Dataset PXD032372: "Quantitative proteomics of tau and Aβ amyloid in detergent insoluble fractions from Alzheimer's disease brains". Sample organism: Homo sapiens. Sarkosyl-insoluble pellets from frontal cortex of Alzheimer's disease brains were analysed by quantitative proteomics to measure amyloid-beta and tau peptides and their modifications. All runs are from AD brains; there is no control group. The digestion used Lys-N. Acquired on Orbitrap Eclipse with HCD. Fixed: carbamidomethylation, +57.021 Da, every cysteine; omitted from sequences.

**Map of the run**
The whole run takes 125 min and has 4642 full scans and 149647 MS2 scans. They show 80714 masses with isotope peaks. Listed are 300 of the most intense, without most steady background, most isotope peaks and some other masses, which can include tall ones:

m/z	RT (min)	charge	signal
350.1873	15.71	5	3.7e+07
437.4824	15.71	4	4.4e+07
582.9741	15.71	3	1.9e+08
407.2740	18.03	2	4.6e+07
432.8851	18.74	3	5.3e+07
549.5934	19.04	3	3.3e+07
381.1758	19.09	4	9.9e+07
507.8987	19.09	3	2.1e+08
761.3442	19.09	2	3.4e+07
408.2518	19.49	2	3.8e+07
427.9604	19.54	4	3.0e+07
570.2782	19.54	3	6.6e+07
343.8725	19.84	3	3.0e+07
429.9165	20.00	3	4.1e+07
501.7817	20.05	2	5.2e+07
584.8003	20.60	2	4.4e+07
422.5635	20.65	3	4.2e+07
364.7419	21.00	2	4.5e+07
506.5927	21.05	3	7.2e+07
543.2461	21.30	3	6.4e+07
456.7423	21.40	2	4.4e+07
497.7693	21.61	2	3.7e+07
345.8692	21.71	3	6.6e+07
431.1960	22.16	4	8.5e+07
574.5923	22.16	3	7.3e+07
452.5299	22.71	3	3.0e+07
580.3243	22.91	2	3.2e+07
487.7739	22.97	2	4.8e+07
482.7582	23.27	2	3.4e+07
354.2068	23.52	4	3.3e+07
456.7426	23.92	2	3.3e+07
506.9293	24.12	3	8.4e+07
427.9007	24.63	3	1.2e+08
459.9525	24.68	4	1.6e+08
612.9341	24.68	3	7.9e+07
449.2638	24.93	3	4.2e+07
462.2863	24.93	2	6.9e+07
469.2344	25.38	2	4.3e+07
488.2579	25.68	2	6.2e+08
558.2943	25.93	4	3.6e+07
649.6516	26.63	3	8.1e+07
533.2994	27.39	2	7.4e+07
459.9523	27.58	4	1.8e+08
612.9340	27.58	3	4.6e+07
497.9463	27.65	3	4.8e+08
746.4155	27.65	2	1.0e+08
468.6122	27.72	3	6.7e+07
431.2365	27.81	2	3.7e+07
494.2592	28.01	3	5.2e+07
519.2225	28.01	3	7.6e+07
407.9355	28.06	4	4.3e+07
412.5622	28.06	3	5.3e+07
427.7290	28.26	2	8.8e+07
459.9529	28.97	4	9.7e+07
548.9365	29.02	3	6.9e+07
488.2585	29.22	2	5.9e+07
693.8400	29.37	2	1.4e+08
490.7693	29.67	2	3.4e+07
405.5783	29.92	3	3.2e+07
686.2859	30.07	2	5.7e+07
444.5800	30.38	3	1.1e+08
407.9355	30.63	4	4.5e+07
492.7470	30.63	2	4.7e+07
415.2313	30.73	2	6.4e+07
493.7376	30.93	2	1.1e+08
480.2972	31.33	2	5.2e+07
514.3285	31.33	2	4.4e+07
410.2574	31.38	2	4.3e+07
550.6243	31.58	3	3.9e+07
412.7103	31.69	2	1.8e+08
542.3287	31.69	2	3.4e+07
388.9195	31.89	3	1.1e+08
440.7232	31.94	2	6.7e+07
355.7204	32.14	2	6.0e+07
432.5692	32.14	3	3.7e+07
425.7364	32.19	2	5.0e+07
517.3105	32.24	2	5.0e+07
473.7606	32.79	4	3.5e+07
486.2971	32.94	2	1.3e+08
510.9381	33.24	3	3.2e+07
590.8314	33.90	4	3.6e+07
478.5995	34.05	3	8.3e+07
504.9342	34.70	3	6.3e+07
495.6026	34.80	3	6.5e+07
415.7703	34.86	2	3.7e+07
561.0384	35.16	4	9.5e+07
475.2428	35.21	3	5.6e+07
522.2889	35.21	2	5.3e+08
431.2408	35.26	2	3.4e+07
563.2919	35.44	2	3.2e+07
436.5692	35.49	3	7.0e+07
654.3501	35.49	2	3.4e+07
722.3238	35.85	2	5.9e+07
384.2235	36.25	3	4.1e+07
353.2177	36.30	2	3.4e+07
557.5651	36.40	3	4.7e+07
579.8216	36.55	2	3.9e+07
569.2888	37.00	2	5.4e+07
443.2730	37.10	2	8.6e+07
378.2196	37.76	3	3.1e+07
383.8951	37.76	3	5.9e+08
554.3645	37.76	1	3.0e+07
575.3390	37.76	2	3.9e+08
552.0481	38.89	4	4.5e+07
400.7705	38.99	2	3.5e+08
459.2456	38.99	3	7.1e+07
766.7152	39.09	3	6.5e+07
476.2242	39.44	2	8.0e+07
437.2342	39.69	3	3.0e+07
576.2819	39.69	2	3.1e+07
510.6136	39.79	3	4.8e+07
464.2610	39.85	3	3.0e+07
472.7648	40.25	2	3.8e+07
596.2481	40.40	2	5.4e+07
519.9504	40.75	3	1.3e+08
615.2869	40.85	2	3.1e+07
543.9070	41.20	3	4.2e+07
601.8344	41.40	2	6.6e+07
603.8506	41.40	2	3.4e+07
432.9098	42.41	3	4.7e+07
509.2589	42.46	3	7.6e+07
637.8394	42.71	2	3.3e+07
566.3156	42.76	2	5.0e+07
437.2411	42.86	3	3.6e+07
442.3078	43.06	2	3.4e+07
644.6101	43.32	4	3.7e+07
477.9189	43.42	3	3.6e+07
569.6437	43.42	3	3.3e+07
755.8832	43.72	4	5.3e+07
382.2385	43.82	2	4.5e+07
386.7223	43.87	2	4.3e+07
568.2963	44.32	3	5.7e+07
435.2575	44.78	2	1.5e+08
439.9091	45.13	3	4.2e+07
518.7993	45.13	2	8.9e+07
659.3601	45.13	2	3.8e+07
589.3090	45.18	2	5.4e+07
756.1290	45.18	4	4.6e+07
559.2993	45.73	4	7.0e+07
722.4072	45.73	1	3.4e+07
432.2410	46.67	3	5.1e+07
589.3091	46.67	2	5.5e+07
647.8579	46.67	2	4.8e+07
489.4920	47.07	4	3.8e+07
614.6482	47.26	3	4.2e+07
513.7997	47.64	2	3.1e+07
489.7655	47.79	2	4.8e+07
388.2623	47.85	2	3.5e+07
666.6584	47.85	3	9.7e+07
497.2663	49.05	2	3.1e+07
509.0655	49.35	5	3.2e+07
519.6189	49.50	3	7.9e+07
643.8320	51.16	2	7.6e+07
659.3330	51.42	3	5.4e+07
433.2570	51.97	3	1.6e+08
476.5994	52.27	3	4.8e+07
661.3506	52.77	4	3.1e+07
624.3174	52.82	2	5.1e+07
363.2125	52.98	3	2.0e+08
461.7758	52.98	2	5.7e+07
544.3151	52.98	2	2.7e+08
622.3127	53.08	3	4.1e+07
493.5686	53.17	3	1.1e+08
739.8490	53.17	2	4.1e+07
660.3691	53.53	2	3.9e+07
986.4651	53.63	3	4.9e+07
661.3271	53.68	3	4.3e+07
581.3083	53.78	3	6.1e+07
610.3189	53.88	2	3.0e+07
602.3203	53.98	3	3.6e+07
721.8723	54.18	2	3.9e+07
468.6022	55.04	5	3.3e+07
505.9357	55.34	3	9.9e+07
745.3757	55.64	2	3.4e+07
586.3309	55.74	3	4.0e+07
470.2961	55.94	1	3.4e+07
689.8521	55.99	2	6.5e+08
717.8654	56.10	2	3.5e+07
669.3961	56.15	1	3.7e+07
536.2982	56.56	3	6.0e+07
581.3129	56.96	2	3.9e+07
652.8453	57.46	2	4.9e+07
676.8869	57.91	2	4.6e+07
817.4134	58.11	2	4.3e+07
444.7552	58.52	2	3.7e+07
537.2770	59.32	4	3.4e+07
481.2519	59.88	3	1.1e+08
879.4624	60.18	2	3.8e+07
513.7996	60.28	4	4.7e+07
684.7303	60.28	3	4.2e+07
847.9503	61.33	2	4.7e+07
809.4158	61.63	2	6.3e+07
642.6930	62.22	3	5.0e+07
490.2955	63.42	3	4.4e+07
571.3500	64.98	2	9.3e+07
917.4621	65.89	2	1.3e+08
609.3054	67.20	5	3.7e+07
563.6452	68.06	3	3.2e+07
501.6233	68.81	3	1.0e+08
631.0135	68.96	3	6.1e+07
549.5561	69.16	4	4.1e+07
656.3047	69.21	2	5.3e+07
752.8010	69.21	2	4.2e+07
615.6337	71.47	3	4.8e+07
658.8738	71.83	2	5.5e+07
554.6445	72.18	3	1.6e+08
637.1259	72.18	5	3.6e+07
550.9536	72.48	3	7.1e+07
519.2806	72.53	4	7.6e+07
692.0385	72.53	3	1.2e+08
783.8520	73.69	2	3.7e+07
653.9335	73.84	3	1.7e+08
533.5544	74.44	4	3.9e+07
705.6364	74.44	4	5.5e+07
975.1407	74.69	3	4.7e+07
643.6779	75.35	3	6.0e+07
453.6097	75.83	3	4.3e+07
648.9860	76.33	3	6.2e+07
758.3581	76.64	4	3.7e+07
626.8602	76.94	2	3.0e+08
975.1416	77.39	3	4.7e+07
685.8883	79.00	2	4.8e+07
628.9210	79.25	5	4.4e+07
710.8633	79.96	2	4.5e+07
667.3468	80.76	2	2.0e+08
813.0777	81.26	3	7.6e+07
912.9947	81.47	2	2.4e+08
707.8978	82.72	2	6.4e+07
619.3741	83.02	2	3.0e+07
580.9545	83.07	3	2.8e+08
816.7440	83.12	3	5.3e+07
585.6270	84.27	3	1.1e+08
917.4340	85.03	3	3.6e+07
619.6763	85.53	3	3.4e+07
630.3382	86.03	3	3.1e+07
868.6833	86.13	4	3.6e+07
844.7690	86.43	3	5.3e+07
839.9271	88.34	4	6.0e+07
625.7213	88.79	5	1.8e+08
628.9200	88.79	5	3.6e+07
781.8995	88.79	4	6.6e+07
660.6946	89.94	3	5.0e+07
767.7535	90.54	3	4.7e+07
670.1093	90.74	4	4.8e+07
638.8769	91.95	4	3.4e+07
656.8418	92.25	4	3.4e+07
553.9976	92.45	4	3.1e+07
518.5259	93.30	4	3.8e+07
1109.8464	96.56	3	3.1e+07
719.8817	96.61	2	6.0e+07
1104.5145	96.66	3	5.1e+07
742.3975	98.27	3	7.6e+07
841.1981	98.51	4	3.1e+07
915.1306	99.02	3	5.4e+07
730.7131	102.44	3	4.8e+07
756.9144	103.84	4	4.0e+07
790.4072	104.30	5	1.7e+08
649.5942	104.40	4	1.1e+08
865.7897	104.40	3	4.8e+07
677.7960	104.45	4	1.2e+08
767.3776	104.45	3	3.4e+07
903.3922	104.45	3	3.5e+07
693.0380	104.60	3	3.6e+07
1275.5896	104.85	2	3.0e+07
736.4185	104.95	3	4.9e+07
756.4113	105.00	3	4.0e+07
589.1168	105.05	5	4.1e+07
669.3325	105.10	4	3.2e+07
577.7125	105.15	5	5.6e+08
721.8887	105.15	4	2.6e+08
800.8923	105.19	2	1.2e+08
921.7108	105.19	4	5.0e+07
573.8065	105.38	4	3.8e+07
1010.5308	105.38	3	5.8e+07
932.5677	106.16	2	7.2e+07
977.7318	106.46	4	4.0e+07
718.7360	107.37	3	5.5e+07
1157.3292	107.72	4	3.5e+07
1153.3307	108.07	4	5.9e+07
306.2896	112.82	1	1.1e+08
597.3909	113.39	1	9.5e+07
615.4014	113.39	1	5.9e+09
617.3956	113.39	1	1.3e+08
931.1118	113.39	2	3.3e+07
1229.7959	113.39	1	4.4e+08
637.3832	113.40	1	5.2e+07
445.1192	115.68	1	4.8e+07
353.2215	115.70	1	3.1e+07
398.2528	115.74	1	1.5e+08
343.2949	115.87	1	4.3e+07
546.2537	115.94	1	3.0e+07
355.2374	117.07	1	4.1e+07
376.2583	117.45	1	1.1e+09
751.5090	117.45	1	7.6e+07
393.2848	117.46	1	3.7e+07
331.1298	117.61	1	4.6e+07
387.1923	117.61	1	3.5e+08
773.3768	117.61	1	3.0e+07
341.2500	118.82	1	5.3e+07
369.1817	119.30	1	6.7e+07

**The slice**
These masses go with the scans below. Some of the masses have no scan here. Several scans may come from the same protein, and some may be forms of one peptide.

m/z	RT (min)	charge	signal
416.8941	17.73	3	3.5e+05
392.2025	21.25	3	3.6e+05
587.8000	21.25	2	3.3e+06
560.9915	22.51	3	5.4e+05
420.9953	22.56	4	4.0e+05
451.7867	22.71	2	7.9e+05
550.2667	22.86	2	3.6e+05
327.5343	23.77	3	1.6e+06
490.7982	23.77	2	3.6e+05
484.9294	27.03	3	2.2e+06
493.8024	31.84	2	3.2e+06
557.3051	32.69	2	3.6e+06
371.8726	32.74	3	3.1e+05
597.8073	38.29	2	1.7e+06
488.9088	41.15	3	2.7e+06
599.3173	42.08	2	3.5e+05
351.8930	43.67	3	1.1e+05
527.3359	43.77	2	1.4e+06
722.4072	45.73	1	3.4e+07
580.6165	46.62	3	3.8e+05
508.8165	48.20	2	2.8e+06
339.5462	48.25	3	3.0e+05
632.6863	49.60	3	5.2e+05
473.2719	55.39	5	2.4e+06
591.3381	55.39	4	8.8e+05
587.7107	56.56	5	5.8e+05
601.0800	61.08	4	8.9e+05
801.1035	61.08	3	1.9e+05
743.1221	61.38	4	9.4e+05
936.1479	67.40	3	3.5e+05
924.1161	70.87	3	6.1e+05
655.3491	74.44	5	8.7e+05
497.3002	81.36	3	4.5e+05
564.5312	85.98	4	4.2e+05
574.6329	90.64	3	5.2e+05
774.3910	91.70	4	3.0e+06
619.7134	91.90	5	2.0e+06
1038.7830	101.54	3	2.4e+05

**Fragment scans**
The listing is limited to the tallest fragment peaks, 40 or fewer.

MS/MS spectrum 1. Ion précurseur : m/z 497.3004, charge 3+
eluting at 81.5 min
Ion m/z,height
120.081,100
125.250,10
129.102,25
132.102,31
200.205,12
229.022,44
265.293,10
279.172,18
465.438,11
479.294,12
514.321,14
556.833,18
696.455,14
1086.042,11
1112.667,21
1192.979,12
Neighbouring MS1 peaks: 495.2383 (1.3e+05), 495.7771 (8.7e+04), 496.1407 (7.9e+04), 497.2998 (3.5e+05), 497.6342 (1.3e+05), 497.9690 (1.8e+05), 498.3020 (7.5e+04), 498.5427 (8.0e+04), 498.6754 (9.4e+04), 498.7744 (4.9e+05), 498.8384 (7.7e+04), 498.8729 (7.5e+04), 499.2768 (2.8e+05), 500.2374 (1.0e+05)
Proposed sequence: KVRLAQPYVGVFL
Certainty: good
Runners-up: none found
Annotation:
immonium F: 120.081
y1+: 132.102
b10+: 1112.667
b10++: 556.833
y2+: 279.172
b6+: 696.455

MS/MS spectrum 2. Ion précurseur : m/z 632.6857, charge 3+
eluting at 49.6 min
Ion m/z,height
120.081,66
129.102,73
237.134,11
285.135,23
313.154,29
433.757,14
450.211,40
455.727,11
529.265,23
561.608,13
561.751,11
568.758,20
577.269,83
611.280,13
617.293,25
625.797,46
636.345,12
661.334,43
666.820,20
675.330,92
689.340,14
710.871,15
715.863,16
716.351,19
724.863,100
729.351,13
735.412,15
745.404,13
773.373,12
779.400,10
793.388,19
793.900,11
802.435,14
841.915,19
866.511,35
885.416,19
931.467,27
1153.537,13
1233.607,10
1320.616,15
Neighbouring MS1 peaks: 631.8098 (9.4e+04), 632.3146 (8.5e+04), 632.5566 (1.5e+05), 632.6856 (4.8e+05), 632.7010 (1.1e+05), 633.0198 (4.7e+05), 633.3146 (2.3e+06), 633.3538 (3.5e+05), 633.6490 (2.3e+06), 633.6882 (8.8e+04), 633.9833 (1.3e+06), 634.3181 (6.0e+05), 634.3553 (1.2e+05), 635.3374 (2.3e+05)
Proposed sequence: KLGSSSEIEVPAKTTHVL
Certainty: tentative
Runners-up: none found
Annotation:
y8+: 866.511
b9+: 931.467
b7+: 689.340
b8+: 802.435
y8++: 433.757

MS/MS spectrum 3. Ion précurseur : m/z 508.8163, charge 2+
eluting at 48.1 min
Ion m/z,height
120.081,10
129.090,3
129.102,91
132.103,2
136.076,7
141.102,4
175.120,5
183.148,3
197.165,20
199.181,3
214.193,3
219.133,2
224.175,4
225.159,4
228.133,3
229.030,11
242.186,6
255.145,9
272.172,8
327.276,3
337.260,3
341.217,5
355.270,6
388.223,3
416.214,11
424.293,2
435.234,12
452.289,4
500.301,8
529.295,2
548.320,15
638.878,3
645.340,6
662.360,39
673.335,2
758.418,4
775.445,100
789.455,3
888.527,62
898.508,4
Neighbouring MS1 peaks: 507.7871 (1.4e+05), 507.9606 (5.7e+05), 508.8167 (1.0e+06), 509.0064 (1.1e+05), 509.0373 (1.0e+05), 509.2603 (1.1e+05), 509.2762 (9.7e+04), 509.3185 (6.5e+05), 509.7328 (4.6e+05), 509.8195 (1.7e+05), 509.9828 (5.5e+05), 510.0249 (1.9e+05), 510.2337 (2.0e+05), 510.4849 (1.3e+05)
Proposed sequence: KLLNLYPR
Certainty: firm
Runners-up: none found
Annotation:
y6+: 775.445
y7+: 888.527
y5+: 662.360
y4+: 548.320
y3+: 435.234
y2-NH3+: 255.145
y2+: 272.172
precursor-NH3++: 500.301
immonium Y: 136.076
y5-NH3+: 645.340
b2+: 242.186
b3+: 355.270
LLN internal: 341.217
y1+: 175.120
b2-NH3+: 225.159
y6-NH3+: 758.418
b2-H2O+: 224.175
b4-NH3+: 452.289
b3-H2O+: 337.260
a3+: 327.276
LN internal: 228.133
y6++: 388.223
a2+: 214.193

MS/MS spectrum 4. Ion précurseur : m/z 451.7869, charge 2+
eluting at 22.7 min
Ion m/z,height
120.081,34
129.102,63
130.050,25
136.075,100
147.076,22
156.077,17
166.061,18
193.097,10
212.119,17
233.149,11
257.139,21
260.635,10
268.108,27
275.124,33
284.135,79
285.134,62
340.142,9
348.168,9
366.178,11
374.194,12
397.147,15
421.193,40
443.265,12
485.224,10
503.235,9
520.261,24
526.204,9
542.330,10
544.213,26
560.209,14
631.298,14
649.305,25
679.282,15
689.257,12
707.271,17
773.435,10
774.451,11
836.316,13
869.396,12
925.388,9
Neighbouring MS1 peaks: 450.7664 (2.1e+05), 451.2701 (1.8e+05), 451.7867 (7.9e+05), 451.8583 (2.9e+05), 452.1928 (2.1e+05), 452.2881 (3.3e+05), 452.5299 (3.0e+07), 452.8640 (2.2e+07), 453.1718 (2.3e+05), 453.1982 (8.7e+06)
Proposed sequence: KNVTVKTI
Certainty: good
Runners-up: none found
Annotation:
b4+: 443.265
y2+: 233.149
b5+: 542.330

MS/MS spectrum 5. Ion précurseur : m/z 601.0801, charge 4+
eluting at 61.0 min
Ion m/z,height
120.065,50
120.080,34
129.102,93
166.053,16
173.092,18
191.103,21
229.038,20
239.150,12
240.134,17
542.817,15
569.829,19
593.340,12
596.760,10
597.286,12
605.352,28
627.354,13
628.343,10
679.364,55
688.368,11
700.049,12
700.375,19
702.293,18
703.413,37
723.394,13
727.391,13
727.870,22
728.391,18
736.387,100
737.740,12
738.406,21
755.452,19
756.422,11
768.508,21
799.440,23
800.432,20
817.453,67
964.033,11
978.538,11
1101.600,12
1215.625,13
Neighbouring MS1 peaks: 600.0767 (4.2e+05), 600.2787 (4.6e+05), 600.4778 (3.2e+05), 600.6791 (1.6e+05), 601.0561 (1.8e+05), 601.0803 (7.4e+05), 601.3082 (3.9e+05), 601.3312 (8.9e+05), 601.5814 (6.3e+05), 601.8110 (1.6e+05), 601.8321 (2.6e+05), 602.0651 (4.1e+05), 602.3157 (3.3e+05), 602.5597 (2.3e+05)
Proposed sequence: KQAGITVRMVTGDNINTARAIAT
Certainty: good
Runners-up: none found
Annotation:
b14++: 736.387
y8+: 817.453
b13++: 679.364
y1+: 120.065
y7+: 703.413
b2-H2O++: 120.080
y8-H2O+: 799.440
b14-NH3++: 727.870
y2+: 191.103
y8-NH3+: 800.432
y2-H2O+: 173.092
b2-NH3+: 240.134
b10++: 542.817
b14-H2O++: 727.391
b11++: 593.340
b21+++: 737.740
b20+++: 700.049
b2-H2O+: 239.150

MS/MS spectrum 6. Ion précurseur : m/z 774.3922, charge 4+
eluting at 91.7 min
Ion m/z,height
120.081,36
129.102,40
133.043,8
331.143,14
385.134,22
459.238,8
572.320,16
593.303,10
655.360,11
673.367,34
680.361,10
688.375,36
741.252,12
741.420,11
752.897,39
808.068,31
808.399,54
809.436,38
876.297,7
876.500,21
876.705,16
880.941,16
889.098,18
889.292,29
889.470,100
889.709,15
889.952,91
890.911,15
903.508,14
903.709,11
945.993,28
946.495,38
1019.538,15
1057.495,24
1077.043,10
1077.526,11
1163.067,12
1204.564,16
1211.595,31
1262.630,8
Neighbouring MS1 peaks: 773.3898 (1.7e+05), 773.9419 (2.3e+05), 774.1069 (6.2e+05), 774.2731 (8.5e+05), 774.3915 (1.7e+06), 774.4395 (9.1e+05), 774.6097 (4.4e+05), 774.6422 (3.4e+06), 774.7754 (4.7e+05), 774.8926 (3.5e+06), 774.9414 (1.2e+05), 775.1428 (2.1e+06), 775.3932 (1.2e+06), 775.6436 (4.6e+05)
Proposed sequence: KCGILTPGDDFLCLEGKEFNRLIRNE
Certainty: good
Runners-up: none found
Annotation:
y20+++ 13C: 808.399
y12++: 752.897
y13++: 809.436
y15++ 13C: 946.495
y11++: 688.375
immonium F: 120.081
b6+: 673.367
y20++: 1211.595
y20+++: 808.068
y15++: 945.993
b10+: 1057.495
PGDD internal: 385.134
b5+: 572.320
b11+: 1204.564
y14-NH3++: 880.941
y16++: 1019.538
CGI internal: 331.143
y19++: 1163.067
b6-H2O+: 655.360
y17++: 1077.043
y14+++: 593.303
b4+: 459.238
immonium C(cam): 133.043

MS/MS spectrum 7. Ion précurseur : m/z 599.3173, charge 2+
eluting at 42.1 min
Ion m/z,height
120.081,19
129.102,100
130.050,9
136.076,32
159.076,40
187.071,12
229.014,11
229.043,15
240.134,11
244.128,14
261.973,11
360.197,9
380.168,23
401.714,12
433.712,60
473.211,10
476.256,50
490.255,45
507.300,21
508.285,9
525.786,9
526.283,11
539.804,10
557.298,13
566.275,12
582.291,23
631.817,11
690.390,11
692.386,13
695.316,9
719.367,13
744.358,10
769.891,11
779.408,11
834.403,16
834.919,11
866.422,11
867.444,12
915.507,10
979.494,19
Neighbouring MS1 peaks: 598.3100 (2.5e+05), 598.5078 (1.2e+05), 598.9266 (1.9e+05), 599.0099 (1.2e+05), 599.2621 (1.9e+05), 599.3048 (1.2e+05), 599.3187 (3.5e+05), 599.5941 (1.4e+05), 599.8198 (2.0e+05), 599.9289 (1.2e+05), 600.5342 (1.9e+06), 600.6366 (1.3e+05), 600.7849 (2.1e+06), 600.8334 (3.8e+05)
Proposed sequence: unassigned

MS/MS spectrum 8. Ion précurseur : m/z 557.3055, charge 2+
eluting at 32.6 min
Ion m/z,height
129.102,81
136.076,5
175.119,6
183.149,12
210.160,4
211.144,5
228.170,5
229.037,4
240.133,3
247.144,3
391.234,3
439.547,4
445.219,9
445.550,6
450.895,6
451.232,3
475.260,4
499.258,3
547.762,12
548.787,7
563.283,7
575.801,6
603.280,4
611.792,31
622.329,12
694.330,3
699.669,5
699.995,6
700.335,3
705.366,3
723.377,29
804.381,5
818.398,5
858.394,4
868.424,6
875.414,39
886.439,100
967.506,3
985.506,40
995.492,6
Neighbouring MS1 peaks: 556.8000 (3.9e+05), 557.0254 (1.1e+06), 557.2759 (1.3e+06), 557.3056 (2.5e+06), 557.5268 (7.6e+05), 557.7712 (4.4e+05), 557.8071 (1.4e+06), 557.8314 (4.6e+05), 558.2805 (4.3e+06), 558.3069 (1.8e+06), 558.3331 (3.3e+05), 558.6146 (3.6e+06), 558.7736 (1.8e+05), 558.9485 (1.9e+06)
Proposed sequence: KVYTFNSVR
Certainty: firm
Runners-up: none found
Annotation:
y7+: 886.439
y8+: 985.506
y6+: 723.377
y5+: 622.329
precursor-NH3++: 548.787
y1+: 175.119
y7-H2O+: 868.424
immonium Y: 136.076
b2+: 228.170
b2-NH3+: 211.144
y4+: 475.260
b2-H2O+: 210.160
y6-H2O+: 705.366
b3+: 391.234
y8-H2O+: 967.506

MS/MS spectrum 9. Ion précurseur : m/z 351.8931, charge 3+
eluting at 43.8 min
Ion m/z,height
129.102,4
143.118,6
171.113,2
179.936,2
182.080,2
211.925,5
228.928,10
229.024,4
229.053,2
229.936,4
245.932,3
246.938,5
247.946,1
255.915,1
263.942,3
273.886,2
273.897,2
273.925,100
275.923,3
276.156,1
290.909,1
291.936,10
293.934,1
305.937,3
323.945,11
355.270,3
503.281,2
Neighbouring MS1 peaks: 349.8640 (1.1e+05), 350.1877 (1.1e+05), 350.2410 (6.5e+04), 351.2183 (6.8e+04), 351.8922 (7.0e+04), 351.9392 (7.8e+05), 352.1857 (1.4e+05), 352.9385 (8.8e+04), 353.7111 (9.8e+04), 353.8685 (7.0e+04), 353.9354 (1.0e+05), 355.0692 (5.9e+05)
Proposed sequence: KILPVGGIKE
Certainty: good
Runners-up: none found
Annotation:
b3+: 355.270
y5+: 503.281
y2+: 276.156

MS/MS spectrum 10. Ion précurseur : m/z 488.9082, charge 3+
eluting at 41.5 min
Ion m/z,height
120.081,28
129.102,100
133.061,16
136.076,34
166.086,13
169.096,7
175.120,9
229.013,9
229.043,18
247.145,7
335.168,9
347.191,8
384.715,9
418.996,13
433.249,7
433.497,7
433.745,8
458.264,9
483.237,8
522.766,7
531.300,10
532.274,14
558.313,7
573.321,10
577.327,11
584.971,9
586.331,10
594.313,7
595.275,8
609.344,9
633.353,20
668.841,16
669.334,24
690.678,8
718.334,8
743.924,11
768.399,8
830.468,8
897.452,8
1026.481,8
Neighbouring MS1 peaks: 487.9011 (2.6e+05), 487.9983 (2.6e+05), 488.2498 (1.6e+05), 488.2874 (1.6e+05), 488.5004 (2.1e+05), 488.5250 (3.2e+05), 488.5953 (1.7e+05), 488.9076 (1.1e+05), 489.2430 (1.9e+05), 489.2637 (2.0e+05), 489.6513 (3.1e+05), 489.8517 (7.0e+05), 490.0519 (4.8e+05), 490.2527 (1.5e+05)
Proposed sequence: KFYEEVHDLER
Certainty: firm
Runners-up: none found
Annotation:
immonium Y: 136.076
immonium F: 120.081
y5+: 669.334
y4+: 532.274
y5++: 335.168
y1+: 175.120
y7+: 897.452
precursor-NH3+++: 483.237
y9++: 595.275
y6+: 768.399
y8+: 1026.481

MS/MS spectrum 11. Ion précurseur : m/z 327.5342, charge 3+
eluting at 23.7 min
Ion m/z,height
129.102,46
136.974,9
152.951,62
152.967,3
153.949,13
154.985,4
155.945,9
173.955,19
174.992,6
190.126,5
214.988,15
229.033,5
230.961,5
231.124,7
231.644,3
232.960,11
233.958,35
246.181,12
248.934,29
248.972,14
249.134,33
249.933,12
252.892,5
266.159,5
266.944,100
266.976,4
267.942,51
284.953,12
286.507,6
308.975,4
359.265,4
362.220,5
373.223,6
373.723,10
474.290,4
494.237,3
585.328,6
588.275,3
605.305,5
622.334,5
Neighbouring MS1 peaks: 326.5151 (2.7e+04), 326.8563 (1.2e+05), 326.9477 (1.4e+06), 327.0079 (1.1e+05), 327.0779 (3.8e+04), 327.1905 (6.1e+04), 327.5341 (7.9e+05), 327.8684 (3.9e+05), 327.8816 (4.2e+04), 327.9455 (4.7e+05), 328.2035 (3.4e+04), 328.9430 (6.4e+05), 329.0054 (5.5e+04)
Proposed sequence: KHLQDIKV
Certainty: good
Runners-up: none found
Annotation:
b2-NH3+: 249.134
y2+: 246.181
y5-NH3+: 585.328
b3++: 190.126
b3-NH3+: 362.220
b5-NH3+: 605.305
b5+: 622.334
b2+: 266.159
y4+: 474.290
y3+: 359.265

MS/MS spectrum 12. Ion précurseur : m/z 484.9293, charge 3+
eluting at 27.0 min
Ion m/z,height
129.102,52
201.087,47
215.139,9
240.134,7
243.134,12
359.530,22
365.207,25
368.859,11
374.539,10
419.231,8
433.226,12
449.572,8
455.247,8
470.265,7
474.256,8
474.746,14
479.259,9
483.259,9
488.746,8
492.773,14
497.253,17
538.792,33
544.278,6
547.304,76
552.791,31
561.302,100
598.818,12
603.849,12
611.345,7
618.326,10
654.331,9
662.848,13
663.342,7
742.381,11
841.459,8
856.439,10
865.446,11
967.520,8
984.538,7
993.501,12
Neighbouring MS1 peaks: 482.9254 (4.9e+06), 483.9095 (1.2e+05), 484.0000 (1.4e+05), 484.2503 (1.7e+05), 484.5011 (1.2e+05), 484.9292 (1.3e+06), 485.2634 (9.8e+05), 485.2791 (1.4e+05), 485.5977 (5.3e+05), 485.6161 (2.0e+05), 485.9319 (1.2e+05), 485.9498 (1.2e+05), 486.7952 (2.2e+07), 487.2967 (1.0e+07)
Proposed sequence: KQLQVRCAHIEA
Certainty: good
Runners-up: none found
Annotation:
b9++: 561.302
y2-H2O+: 201.087
b9-NH3++: 552.791
b8++: 492.773
y10++: 598.818
y11-NH3++: 654.331
b8-NH3+: 967.520
b8+: 984.538
b2-NH3+: 240.134

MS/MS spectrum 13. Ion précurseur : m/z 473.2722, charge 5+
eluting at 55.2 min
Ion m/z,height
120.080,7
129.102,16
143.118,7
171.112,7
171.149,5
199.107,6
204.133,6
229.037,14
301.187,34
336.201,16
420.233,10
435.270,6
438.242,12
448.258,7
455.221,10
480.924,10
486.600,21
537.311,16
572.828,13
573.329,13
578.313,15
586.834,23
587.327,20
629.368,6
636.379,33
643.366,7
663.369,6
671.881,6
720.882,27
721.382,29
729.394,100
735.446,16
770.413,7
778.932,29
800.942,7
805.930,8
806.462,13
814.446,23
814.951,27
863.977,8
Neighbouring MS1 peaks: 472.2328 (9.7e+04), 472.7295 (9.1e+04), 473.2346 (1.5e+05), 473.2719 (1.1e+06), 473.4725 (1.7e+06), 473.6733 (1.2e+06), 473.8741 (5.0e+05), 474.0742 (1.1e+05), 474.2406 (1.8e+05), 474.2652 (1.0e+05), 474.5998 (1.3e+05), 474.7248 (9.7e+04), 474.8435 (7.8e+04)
Proposed sequence: KVRGVDRTPYLGDVAVVVHPGK
Certainty: firm
Runners-up: none found
Annotation:
b13++: 729.394
y3+: 301.187
y6+: 636.379
b14++: 778.932
b13-NH3++ 13C: 721.382
b13-NH3++: 720.882
b15++ 13C: 814.951
b10++: 586.834
b15++: 814.446
b13+++: 486.600
y12-NH3++: 587.327
y7+: 735.446
VVH internal: 336.201
y1-H2O+: 129.102
y5+: 537.311
b10-NH3++: 578.313
y4+: 438.242
y4-H2O+: 420.233
b15-NH3++: 805.930
b16++: 863.977
LG internal: 171.112
LG-CO internal: 143.118
b14-NH3++: 770.413
b11++: 643.366
b12+++: 448.258
TP internal: 199.107
b12-NH3++: 663.369
b12++: 671.881
VVVH internal: 435.270
y2+: 204.133

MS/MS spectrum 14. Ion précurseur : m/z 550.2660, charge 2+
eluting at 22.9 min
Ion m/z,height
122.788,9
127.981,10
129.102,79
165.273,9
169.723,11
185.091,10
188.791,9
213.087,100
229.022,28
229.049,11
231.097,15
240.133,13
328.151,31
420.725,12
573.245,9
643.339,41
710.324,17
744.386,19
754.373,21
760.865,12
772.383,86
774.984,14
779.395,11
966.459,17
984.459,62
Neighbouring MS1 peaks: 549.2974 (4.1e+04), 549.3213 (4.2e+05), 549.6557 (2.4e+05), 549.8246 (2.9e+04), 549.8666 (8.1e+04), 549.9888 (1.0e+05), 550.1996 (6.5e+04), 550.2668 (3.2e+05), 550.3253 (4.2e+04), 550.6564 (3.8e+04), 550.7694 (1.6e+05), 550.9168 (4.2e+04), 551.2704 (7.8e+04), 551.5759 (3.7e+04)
Proposed sequence: KAAATAEEPDP
Certainty: good
Runners-up: none found
Annotation:
y2-H2O+: 213.087
b8+: 772.383
b10+: 984.459
b7+: 643.339
y3+: 328.151
b8-H2O+: 754.373
a8+: 744.386
b10-H2O+: 966.459
y2+: 231.097

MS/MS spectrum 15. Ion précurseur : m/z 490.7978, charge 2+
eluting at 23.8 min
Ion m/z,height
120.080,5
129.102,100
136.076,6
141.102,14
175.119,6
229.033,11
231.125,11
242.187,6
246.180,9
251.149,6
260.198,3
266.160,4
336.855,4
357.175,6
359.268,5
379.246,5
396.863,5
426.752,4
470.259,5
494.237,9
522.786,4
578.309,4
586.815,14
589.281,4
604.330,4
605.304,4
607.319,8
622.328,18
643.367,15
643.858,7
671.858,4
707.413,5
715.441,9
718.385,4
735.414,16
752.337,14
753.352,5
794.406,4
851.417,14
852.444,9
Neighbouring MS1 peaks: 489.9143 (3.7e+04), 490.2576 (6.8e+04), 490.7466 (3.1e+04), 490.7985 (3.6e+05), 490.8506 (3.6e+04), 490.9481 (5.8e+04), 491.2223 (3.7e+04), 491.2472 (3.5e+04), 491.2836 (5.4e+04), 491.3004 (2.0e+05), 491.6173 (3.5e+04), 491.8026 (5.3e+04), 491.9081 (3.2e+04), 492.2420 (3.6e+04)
The same neutral mass as scan 11, in a different charge state and at about the same time. Recurring here: scan 11's b2+, b5+, y2+ and y3+.
Proposed sequence: KHLQDIKV
Certainty: firm
Runners-up: none found
Annotation:
b5+: 622.328
b6+: 735.414
y6+: 715.441
HLQD internal: 494.237
y2+: 246.180
LQD internal: 357.175
y3+: 359.268
LQDI internal: 470.259
b3+: 379.246
y7++: 426.752
b6-NH3+: 718.385
b2+: 266.160
b5-H2O+: 604.330
b5-NH3+: 605.304

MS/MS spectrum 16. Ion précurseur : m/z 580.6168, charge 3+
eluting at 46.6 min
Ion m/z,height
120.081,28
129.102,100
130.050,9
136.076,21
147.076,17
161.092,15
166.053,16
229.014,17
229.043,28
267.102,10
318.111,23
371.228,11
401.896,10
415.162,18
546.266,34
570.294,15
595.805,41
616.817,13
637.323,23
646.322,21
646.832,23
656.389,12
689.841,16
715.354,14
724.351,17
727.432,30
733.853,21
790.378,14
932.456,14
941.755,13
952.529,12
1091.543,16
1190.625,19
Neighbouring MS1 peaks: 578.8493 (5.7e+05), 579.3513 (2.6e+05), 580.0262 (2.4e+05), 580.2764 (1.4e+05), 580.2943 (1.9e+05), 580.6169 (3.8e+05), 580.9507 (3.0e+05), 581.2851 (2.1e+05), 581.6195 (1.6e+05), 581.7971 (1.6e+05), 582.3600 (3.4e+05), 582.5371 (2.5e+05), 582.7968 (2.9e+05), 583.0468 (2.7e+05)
Proposed sequence: KMDENRFVAVTSSNAA
Certainty: good
Runners-up: none found
Annotation:
b10++: 595.805
b9++: 546.266
immonium F: 120.081
b11-H2O++: 637.323
b11++: 646.322
b13-H2O++: 724.351
b9+: 1091.543
b12++: 689.841
y2+: 161.092
b14++: 790.378
VAVT internal: 371.228

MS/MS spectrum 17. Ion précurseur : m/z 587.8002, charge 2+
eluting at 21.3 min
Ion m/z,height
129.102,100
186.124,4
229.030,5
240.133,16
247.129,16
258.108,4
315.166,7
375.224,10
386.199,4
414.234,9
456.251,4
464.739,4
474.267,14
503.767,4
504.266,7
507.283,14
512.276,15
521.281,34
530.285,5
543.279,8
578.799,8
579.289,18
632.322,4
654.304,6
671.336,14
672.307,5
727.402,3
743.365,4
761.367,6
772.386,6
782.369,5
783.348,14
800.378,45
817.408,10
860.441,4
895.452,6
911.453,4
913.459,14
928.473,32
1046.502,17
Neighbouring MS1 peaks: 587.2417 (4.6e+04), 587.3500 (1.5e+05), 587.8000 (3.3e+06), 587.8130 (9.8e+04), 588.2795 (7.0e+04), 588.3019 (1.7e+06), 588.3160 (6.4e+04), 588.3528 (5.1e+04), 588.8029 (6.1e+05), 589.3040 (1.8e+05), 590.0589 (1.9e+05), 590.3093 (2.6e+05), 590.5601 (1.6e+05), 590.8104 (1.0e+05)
Proposed sequence: KGEVEQEKLD
Certainty: firm
Runners-up: none found
Annotation:
b7+: 800.378
b9++: 521.281
b8+: 928.473
precursor-NH3++: 579.289
y9+: 1046.502
y2+: 247.129
b9-H2O++: 512.276
b7-NH3+: 783.348
b6+: 671.336
y3+: 375.224
b4+: 414.234
precursor-H2O++: 578.799
b5+: 543.279
y4+: 504.266
b3+: 315.166
y6+: 761.367
b6-NH3+: 654.304
a7+: 772.386
b7-H2O+: 782.369
b2+: 186.124
y7+: 860.441
b8++: 464.739
y5+: 632.322
EQ internal: 258.108
b8-NH3+: 911.453

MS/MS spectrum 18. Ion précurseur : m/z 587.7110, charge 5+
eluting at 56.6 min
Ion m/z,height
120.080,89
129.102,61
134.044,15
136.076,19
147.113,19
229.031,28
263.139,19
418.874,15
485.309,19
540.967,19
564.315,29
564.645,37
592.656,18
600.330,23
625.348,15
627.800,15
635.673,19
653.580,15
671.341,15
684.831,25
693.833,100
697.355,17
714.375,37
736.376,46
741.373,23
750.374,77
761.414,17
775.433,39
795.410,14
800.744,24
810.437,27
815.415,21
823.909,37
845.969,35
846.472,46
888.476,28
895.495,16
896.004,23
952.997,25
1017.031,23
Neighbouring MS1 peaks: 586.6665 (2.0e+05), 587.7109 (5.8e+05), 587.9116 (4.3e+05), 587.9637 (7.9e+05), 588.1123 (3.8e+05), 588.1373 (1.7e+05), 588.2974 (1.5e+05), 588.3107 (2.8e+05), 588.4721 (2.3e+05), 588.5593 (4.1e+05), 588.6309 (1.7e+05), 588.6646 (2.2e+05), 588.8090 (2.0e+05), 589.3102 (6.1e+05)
Proposed sequence: KGIIDSTVGEHRQVVAVTGDGTNDGPALK
Certainty: good
Runners-up: none found
Annotation:
y1-H2O+: 129.102
b16++ 13C: 846.472
y7+: 714.375
b16+++ 13C: 564.645
b16++: 845.969
b16+++: 564.315
b15++: 810.437
y6+: 600.330
b17++ 13C: 896.004
y8+: 815.415
y5+: 485.309
y1+: 147.113
y7-NH3+: 697.355
b17++: 895.495

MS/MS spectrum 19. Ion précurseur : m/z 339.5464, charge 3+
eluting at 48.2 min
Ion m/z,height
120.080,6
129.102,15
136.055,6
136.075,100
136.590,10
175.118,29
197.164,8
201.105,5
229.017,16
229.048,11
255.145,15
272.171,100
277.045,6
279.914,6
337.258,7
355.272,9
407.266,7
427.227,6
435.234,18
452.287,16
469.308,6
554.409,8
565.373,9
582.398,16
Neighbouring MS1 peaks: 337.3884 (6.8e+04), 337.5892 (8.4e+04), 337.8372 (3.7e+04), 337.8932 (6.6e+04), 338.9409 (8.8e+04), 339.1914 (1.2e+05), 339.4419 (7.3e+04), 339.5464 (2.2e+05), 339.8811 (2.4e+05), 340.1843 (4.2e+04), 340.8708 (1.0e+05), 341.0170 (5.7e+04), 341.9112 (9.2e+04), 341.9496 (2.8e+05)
The same neutral mass as scan 3, in a different charge state and at about the same time. The peaks in common include scan 3's b3+, y1+, y2+ and y3+.
Proposed sequence: KLLNLYPR
Certainty: firm
Runners-up: none found
Annotation:
immonium Y: 136.075
y2+: 272.171
y1+: 175.118
y3+: 435.234
b4-NH3+: 452.287
b5+: 582.398
y2-NH3+: 255.145
y2++: 136.590
b5-NH3+: 565.373
b3+: 355.272
b3-H2O+: 337.258
b4+: 469.308

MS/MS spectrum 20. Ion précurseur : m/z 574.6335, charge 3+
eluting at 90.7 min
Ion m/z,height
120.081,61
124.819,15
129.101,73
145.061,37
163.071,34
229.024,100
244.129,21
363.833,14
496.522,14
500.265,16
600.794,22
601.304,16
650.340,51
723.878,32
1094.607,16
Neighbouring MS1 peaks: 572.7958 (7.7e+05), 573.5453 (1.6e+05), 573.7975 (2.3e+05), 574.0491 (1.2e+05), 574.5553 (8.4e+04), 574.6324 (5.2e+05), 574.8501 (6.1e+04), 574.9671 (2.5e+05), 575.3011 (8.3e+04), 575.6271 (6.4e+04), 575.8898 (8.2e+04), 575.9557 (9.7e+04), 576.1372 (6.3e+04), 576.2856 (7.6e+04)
Proposed sequence: KDPLDAFARGEVFIGS
Certainty: good
Runners-up: none found
Annotation:
immonium F: 120.081
b12++: 650.340
y2-H2O+: 145.061
y2+: 163.071
b13++: 723.878
b11++: 600.794
b2+: 244.129

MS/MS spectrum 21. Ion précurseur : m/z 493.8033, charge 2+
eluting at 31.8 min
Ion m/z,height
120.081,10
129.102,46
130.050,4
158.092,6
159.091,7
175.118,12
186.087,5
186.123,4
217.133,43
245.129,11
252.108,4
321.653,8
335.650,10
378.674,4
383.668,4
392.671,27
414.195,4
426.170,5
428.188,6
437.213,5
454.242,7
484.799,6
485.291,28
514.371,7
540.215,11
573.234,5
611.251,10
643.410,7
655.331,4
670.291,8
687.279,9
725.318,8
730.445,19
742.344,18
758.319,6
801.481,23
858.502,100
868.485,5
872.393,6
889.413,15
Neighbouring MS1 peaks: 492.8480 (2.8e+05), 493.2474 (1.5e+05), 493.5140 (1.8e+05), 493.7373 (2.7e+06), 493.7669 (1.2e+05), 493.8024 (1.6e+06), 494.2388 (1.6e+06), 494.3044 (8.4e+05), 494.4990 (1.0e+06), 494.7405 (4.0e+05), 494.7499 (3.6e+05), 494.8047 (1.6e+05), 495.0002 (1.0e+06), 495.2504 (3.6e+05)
Proposed sequence: KGASEIILR
Certainty: firm
Runners-up: none found
Annotation:
y8+: 858.502
precursor-NH3++: 485.291
y7+: 801.481
y6+: 730.445
y1+: 175.118
y4+: 514.371
y5+: 643.410
y1-NH3+: 158.092
precursor-H2O++: 484.799
b2+: 186.123
Probably co-isolated: PFSNSHNAL, charge 2, m/z 493.74; its peaks: b2+ 245.129, y4+ 454.242, b6+ 670.291, y7+ 742.344, y8+ 889.413

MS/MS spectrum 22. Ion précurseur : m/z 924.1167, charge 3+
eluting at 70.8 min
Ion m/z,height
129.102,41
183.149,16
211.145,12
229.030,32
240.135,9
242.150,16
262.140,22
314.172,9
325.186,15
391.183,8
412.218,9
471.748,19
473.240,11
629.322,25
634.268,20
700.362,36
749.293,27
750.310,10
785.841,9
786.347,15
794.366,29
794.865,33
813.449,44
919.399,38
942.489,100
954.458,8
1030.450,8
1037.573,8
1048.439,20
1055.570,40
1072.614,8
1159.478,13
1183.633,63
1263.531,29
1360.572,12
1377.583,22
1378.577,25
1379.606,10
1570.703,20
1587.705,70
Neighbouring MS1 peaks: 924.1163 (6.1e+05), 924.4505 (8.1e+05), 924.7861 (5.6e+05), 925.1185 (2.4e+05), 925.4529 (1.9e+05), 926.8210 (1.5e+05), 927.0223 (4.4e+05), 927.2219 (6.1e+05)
Proposed sequence: KTQDGVALEIQPLNSQEGIDNEEKD
Certainty: firm
Runners-up: none found
Annotation:
b9+: 942.489
y14+: 1587.705
b11+: 1183.633
b8+: 813.449
b10+: 1055.570
y8+: 919.399
b7+: 700.362
y14++ 13C: 794.865
y14++: 794.366
y11+: 1263.531
y6+: 749.293
b6+: 629.322
y12+ 13C: 1378.577
y2+: 262.140
y12+: 1377.583
y9+: 1048.439
y5+: 634.268
y14-NH3+: 1570.703
b9++: 471.748
IQ internal: 242.150
PL-CO internal: 183.149
y14-NH3++ 13C: 786.347
PLN internal: 325.186
y10-NH3+: 1159.478
PL internal: 211.145
b4+: 473.240
ALE internal: 314.172
y14-NH3++: 785.841
PLNS internal: 412.218
b10-H2O+: 1037.573
y3+: 391.183

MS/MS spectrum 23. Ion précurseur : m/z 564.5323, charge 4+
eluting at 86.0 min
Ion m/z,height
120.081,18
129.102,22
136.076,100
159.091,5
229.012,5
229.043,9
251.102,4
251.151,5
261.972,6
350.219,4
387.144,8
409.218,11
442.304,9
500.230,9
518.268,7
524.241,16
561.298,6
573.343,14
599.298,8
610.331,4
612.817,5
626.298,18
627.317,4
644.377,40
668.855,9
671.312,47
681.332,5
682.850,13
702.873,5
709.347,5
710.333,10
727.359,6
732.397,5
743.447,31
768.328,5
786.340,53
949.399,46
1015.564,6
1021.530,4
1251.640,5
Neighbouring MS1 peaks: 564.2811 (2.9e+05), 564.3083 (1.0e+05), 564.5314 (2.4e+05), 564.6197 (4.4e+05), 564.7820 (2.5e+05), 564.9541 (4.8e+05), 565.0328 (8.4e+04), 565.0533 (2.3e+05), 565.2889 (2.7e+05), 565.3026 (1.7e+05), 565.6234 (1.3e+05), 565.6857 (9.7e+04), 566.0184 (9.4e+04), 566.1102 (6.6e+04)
Proposed sequence: KDLYMLRDSELYQVLHAC selected as M+1
Certainty: good
Runners-up: none found
Annotation:
immonium Y: 136.076
b10++: 626.298
b11++: 682.850
y6-NH3+: 710.333
y4+: 500.230
y5+: 599.298
y3+: 387.144
b8++: 518.268
y6+: 727.359
y17+++: 709.347
VLH internal: 350.219

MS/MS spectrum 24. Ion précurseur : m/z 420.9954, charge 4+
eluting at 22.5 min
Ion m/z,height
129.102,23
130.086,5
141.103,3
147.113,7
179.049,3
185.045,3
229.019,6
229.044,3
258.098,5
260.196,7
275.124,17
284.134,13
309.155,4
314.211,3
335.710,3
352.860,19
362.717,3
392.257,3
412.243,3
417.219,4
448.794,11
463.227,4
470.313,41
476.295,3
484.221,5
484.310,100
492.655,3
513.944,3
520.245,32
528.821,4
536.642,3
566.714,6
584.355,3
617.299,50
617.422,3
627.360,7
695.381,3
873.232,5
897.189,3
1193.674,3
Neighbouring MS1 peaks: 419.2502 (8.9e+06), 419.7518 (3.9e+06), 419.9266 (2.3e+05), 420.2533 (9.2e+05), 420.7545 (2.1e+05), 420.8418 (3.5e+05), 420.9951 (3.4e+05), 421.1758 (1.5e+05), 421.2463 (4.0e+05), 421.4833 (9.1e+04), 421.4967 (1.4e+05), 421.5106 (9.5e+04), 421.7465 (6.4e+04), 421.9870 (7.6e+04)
Proposed sequence: KRASARILAPPGGRSSG
Certainty: good
Runners-up: none found
Annotation:
b9++: 484.310
y7+: 617.299
y6+: 520.245
b8++: 448.794
y5+: 463.227
y7++: 309.155
b7++: 392.257
b6++: 335.710

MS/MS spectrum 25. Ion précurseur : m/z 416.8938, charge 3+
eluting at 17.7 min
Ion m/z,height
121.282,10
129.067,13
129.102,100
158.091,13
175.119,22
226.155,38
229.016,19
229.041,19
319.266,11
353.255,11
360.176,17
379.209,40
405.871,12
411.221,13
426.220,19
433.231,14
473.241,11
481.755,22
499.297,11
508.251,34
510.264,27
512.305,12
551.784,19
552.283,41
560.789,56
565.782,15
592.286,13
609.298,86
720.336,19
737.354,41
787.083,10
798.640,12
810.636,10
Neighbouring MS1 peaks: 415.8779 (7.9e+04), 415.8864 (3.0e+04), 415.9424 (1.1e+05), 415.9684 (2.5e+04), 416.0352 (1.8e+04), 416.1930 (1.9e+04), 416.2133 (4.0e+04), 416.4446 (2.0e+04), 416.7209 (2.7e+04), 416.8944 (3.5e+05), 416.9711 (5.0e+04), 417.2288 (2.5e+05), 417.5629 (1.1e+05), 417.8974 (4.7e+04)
Proposed sequence: KTGPKQTEGFR
Certainty: firm
Runners-up: none found
Annotation:
y5+: 609.298
y10++: 560.789
y10-NH3++: 552.283
y6+: 737.354
y3+: 379.209
PK internal: 226.155
y4+: 508.251
y9++: 510.264
y8++: 481.755
y1+: 175.119
y10-H2O++: 551.784
y6-NH3+: 720.336
y6-H2O++: 360.176
y7++: 433.231
precursor-NH3+++: 411.221
y1-NH3+: 158.091
y8-NH3++: 473.241

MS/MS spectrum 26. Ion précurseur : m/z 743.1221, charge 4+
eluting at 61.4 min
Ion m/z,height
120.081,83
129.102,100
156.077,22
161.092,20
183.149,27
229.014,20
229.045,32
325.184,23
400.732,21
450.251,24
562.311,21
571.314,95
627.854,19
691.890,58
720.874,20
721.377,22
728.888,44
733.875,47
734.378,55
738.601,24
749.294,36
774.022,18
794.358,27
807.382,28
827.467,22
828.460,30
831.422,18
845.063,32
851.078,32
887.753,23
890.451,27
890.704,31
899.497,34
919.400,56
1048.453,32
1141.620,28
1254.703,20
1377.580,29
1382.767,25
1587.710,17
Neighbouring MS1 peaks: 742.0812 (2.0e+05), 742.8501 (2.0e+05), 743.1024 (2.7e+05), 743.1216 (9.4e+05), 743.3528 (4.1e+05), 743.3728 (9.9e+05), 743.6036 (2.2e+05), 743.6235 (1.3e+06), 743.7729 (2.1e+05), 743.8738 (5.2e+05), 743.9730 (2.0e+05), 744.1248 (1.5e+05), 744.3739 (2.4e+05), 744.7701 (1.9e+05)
Relative to scan 22, the neutral mass is about 199.13 Da heavier. The peaks in common include scan 22's y6+, y8+, y9+, y12+, y14+ and y14++. Shifted by that mass, divided by the ion's charge: that scan's b6+ to 828.460 (b8+ here), b7+ to 899.497 (b9+ here), b9+ to 1141.620 (b11+ here), b9++ to 571.314 (b11++ here), b10+ to 1254.703 (b12+ here).
Proposed sequence: KAKTQDGVALEIQPLNSQEGIDNEEKD
Certainty: good
Runners-up: none found
Annotation:
b11++: 571.314
b13++: 691.890
y8+: 919.400
y6+: 749.294
b9+: 899.497
y9+: 1048.453
b8+: 828.460
y12+: 1377.580
b11+: 1141.620
y14++: 794.358
b13+: 1382.767
b9++: 450.251
b11-H2O++: 562.311
b12+: 1254.703
b12++: 627.854
y14+: 1587.710

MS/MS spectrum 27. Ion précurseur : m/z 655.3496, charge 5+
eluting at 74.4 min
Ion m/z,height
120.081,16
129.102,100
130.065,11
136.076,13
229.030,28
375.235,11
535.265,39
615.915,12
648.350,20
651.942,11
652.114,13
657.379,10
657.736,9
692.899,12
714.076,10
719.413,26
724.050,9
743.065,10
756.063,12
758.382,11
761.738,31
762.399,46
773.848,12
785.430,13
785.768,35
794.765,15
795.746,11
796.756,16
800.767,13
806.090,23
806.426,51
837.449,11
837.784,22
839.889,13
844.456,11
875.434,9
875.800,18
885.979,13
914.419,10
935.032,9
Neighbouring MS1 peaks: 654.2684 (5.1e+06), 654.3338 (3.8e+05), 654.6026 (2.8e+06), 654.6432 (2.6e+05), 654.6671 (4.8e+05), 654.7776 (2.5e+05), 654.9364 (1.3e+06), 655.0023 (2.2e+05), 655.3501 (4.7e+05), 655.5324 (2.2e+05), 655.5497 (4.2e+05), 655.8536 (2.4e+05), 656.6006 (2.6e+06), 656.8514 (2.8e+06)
Proposed sequence: KLMELRSRDALTQINVHYGGVQNLCSRL selected as M+1
Certainty: good
Runners-up: none found
Annotation:
y6+: 762.399
y4+: 535.265
b20+++: 761.738
b22+++ 13C: 837.784
y5+: 648.350
b21+++: 794.765
immonium Y: 136.076
y3+: 375.235
b22+++: 837.449
b11++: 657.379
b16++: 935.032

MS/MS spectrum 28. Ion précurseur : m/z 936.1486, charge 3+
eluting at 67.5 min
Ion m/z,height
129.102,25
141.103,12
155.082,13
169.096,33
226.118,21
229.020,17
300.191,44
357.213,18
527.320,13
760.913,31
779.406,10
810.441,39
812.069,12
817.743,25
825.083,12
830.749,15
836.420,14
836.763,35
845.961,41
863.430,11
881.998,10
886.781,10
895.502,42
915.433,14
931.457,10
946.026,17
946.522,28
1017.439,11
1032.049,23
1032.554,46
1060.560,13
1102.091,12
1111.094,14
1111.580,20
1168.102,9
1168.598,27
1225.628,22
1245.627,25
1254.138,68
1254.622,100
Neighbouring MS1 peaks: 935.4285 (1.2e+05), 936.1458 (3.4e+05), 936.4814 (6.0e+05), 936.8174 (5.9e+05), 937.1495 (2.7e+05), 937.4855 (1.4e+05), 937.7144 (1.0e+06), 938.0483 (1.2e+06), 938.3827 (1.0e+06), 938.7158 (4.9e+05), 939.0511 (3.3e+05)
Compared with scan 18, the neutral mass is about 128.09 Da lighter. The peaks in common include scan 18's b15++, b16++ and b17++. Shifted by that mass: that scan's y5+ to 357.213 (y4+ here).
Proposed sequence: KGIIDSTVGEHRQVVAVTGDGTNDGPAL
Certainty: good
Runners-up: none found
Annotation:
y25++: 1254.622
b25++: 1254.138
b20++ 13C: 1032.554
y3+: 300.191
b17++: 895.502
b16++: 845.961
b15++: 810.441
b2-NH3+: 169.096
b14++: 760.913
b18++ 13C: 946.522
b25-NH3++: 1245.627
b20++: 1032.049
b24++: 1225.628
GPA internal: 226.118
y4+: 357.213
b18++: 946.026
b22++: 1111.094
b21++: 1060.560
b5+: 527.320
GP internal: 155.082
b22-H2O++: 1102.091
b3-H2O++: 141.103
y11+: 1017.439
b23++: 1168.102

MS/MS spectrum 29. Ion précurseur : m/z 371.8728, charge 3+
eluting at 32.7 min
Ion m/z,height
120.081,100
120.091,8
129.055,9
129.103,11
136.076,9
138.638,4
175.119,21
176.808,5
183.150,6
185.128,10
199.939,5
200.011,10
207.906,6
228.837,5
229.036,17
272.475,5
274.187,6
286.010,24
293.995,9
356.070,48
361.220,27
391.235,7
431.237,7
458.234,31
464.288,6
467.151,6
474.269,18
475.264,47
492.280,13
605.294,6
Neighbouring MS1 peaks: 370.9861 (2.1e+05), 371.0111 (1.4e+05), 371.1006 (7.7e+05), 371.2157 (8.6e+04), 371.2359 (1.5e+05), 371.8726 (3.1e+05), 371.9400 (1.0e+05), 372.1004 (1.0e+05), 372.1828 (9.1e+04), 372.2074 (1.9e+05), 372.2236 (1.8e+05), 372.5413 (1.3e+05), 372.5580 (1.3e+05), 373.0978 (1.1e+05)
Same neutral mass as scan 8, in a different charge state and at about the same time. The peaks in common include that scan's b3+, y1+ and y4+.
Proposed sequence: KVYTFNSVR
Certainty: firm
Runners-up: none found
Annotation:
immonium F: 120.081
y4+: 475.264
y4-NH3+: 458.234
y3+: 361.220
y1+: 175.119
b4-H2O+: 474.269
b4+: 492.280
immonium Y: 136.076
b3+: 391.235
a4+: 464.288
y2+: 274.187

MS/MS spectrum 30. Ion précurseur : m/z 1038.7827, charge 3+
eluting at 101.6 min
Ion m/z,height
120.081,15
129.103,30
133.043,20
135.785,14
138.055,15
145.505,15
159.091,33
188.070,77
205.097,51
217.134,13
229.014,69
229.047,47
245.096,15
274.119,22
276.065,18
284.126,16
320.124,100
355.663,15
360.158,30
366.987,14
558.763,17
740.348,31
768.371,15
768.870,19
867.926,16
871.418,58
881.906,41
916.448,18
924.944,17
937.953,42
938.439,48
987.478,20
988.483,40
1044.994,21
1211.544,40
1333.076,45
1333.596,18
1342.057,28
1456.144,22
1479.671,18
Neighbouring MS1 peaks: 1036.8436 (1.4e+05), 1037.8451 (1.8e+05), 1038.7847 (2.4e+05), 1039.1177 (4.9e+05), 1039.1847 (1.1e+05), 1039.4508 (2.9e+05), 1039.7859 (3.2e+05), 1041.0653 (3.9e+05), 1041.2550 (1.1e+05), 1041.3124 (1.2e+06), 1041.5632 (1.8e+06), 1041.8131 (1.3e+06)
Proposed sequence: KSEPDKADPFSFEGPEIVDCDGCTIDW
Certainty: tentative
Runners-up: none found
Annotation:
y2+: 320.124
b8+: 871.418
y1+: 205.097
b17++: 937.953
immonium W: 159.091
DPF internal: 360.158
b19++: 1044.994
b18++: 987.478
immonium C(cam): 133.043
ADP internal: 284.126
immonium F: 120.081

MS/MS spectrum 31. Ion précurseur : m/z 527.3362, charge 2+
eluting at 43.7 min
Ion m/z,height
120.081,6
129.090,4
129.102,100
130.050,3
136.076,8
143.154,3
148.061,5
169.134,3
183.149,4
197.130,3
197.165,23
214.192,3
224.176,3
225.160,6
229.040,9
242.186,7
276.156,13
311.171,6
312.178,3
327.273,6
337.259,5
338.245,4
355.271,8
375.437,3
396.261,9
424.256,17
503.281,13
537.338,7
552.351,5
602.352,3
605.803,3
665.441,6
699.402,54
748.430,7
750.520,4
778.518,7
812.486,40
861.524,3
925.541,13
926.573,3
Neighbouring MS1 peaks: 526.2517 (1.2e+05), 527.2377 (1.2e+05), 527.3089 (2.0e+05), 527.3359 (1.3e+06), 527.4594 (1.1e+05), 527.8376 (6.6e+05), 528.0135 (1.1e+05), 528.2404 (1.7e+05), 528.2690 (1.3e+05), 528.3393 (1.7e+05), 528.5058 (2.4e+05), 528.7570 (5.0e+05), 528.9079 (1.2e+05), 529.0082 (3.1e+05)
The same neutral mass as scan 9, in a different charge state and at about the same time. The peaks in common include that scan's b3+, y2+ and y5+.
Proposed sequence: KILPVGGIKE
Certainty: firm
Runners-up: none found
Annotation:
y7+: 699.402
y8+: 812.486
PVGGI internal: 424.256
y2+: 276.156
y5+: 503.281
b3+: 355.271
b8+: 778.518
b2+: 242.186
PVGG internal: 311.171
b7+: 665.441
a3+: 327.273
b2-NH3+: 225.160
b3-H2O+: 337.259
PVGGIK internal: 552.351
y1+: 148.061
a8+: 750.520
b3-NH3+: 338.245
b2-H2O+: 224.176
y6+: 602.352
PV-CO internal: 169.134
a2+: 214.192
PV internal: 197.130
y1-H2O+: 130.050

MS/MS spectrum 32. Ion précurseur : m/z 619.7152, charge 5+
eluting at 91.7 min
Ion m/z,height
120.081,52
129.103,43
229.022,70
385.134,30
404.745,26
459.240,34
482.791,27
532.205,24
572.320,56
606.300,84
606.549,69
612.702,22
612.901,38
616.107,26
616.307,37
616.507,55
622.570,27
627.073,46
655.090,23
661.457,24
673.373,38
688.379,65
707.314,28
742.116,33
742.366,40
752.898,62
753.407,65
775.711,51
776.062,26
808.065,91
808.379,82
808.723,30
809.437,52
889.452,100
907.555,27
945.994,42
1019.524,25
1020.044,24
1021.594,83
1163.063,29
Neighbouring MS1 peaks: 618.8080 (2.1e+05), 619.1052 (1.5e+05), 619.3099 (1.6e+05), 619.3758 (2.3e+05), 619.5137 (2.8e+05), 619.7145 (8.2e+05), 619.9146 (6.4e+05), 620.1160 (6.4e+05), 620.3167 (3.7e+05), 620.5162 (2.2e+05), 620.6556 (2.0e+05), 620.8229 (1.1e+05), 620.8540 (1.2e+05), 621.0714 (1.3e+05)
The same neutral mass as scan 6, at another charge and at about the same time. The peaks in common include scan 6's b6+, y11++, y12++, y13++, y15++, y16++, y19++ and y20+++.
Proposed sequence: KCGILTPGDDFLCLEGKEFNRLIRNE
Certainty: good
Runners-up: none found
Annotation:
y14++: 889.452
y20+++: 808.065
y11++: 688.379
b7-NH3+: 753.407
y12++: 752.898
b5+: 572.320
precursor-NH3^5 13C: 616.507
immonium F: 120.081
y13++: 809.437
y19+++: 775.711
y15++: 945.994
b6+: 673.373
precursor-NH3^5: 616.307
b4+: 459.240
PGDD internal: 385.134
y19++: 1163.063
precursor-H2O^5: 616.107
y16++: 1019.524
PGDDF internal: 532.205

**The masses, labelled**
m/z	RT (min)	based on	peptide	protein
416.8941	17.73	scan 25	KTGPKQTEGFR	ADAP1
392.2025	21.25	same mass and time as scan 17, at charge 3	KGEVEQEKLD	ATP2B4
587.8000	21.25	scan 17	KGEVEQEKLD	ATP2B4
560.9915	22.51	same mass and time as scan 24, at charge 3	KRASARILAPPGGRSSG	DPYSL5
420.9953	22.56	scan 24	KRASARILAPPGGRSSG	DPYSL5
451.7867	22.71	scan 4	KNVTVKTI	NAP1L4
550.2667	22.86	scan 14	KAAATAEEPDP	NAP1L4
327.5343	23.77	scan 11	KHLQDIKV	NAP1L4
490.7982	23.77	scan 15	KHLQDIKV	NAP1L4
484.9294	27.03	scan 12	KQLQVRCAHIEA	NAP1L4
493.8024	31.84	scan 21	KGASEIILR	ATP2B4
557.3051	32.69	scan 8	KVYTFNSVR	ATP2B4 (or a close relative)
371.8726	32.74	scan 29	KVYTFNSVR	ATP2B4 (or a close relative)
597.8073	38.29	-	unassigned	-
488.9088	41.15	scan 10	KFYEEVHDLER	NAP1L4 (or a close relative)
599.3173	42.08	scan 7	unassigned	-
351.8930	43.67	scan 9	KILPVGGIKE	LONP1
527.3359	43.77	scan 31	KILPVGGIKE	LONP1
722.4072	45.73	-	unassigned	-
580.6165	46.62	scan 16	KMDENRFVAVTSSNAA	DPYSL5
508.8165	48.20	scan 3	KLLNLYPR	DPYSL5
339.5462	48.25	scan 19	KLLNLYPR	DPYSL5
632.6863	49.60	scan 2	KLGSSSEIEVPAKTTHVL (uncertain)	APOOL, if the peptide is right
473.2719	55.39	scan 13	KVRGVDRTPYLGDVAVVVHPGK	DPYSL5
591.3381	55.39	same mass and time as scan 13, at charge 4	KVRGVDRTPYLGDVAVVVHPGK	DPYSL5
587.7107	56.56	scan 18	KGIIDSTVGEHRQVVAVTGDGTNDGPALK	ATP2B4
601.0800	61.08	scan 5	KQAGITVRMVTGDNINTARAIAT	ATP2B4
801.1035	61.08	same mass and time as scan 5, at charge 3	KQAGITVRMVTGDNINTARAIAT	ATP2B4
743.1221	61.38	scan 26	KAKTQDGVALEIQPLNSQEGIDNEEKD	ATP2B4
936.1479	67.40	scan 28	KGIIDSTVGEHRQVVAVTGDGTNDGPAL	ATP2B4
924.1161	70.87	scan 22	KTQDGVALEIQPLNSQEGIDNEEKD	ATP2B4
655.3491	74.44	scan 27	KLMELRSRDALTQINVHYGGVQNLCSRL selected as M+1	ATP2B4
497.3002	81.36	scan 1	KVRLAQPYVGVFL	LONP1
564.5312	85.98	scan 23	KDLYMLRDSELYQVLHAC selected as M+1	DPYSL5
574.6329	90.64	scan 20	KDPLDAFARGEVFIGS	ADAP1
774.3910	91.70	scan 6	KCGILTPGDDFLCLEGKEFNRLIRNE	ATP2B4
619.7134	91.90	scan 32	KCGILTPGDDFLCLEGKEFNRLIRNE	ATP2B4
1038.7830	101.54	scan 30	KSEPDKADPFSFEGPEIVDCDGCTIDW (uncertain)	NAP1L4, if the peptide is right

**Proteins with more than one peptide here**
- Scans 1, 9 and 31: 2 peptides of Lon protease homolog, mitochondrial (LONP1, P36776). These scans cover residues 156-168 and 888-897 of its 959 residues.
- Scans 3, 13, 16, 19, 23 and 24: 5 peptides of Dihydropyrimidinase-related protein 5 (DPYSL5, Q9BPU6). These scans cover residues 164-181, 367-390, 483-504 and 546-562 of its 564 residues.
- Scans 4, 10, 11, 12, 14 and 15: 5 peptides of Nucleosome assembly protein 1-like 4 (NAP1L4, Q99733). These scans cover residues 71-93, 146-156, 186-193 and 258-265 of its 375 residues. 1 of the peptides could also come from a close relative. Scan 30 may belong here too.
- Scans 5, 6, 8, 17, 18, 21, 22, 26, 27, 28, 29 and 32: 10 peptides of Plasma membrane calcium-transporting ATPase 4 (ATP2B4, P23634). These scans cover residues 31-58, 312-338, 564-572, 591-599, 686-744 and 766-794 of its 1241 residues. 1 of the peptides could also come from a close relative.
- Scans 20 and 25: 2 peptides of Arf-GAP with dual PH domain-containing protein 1 (ADAP1, O75689). These scans cover residues 261-271 and 286-301 of its 374 residues.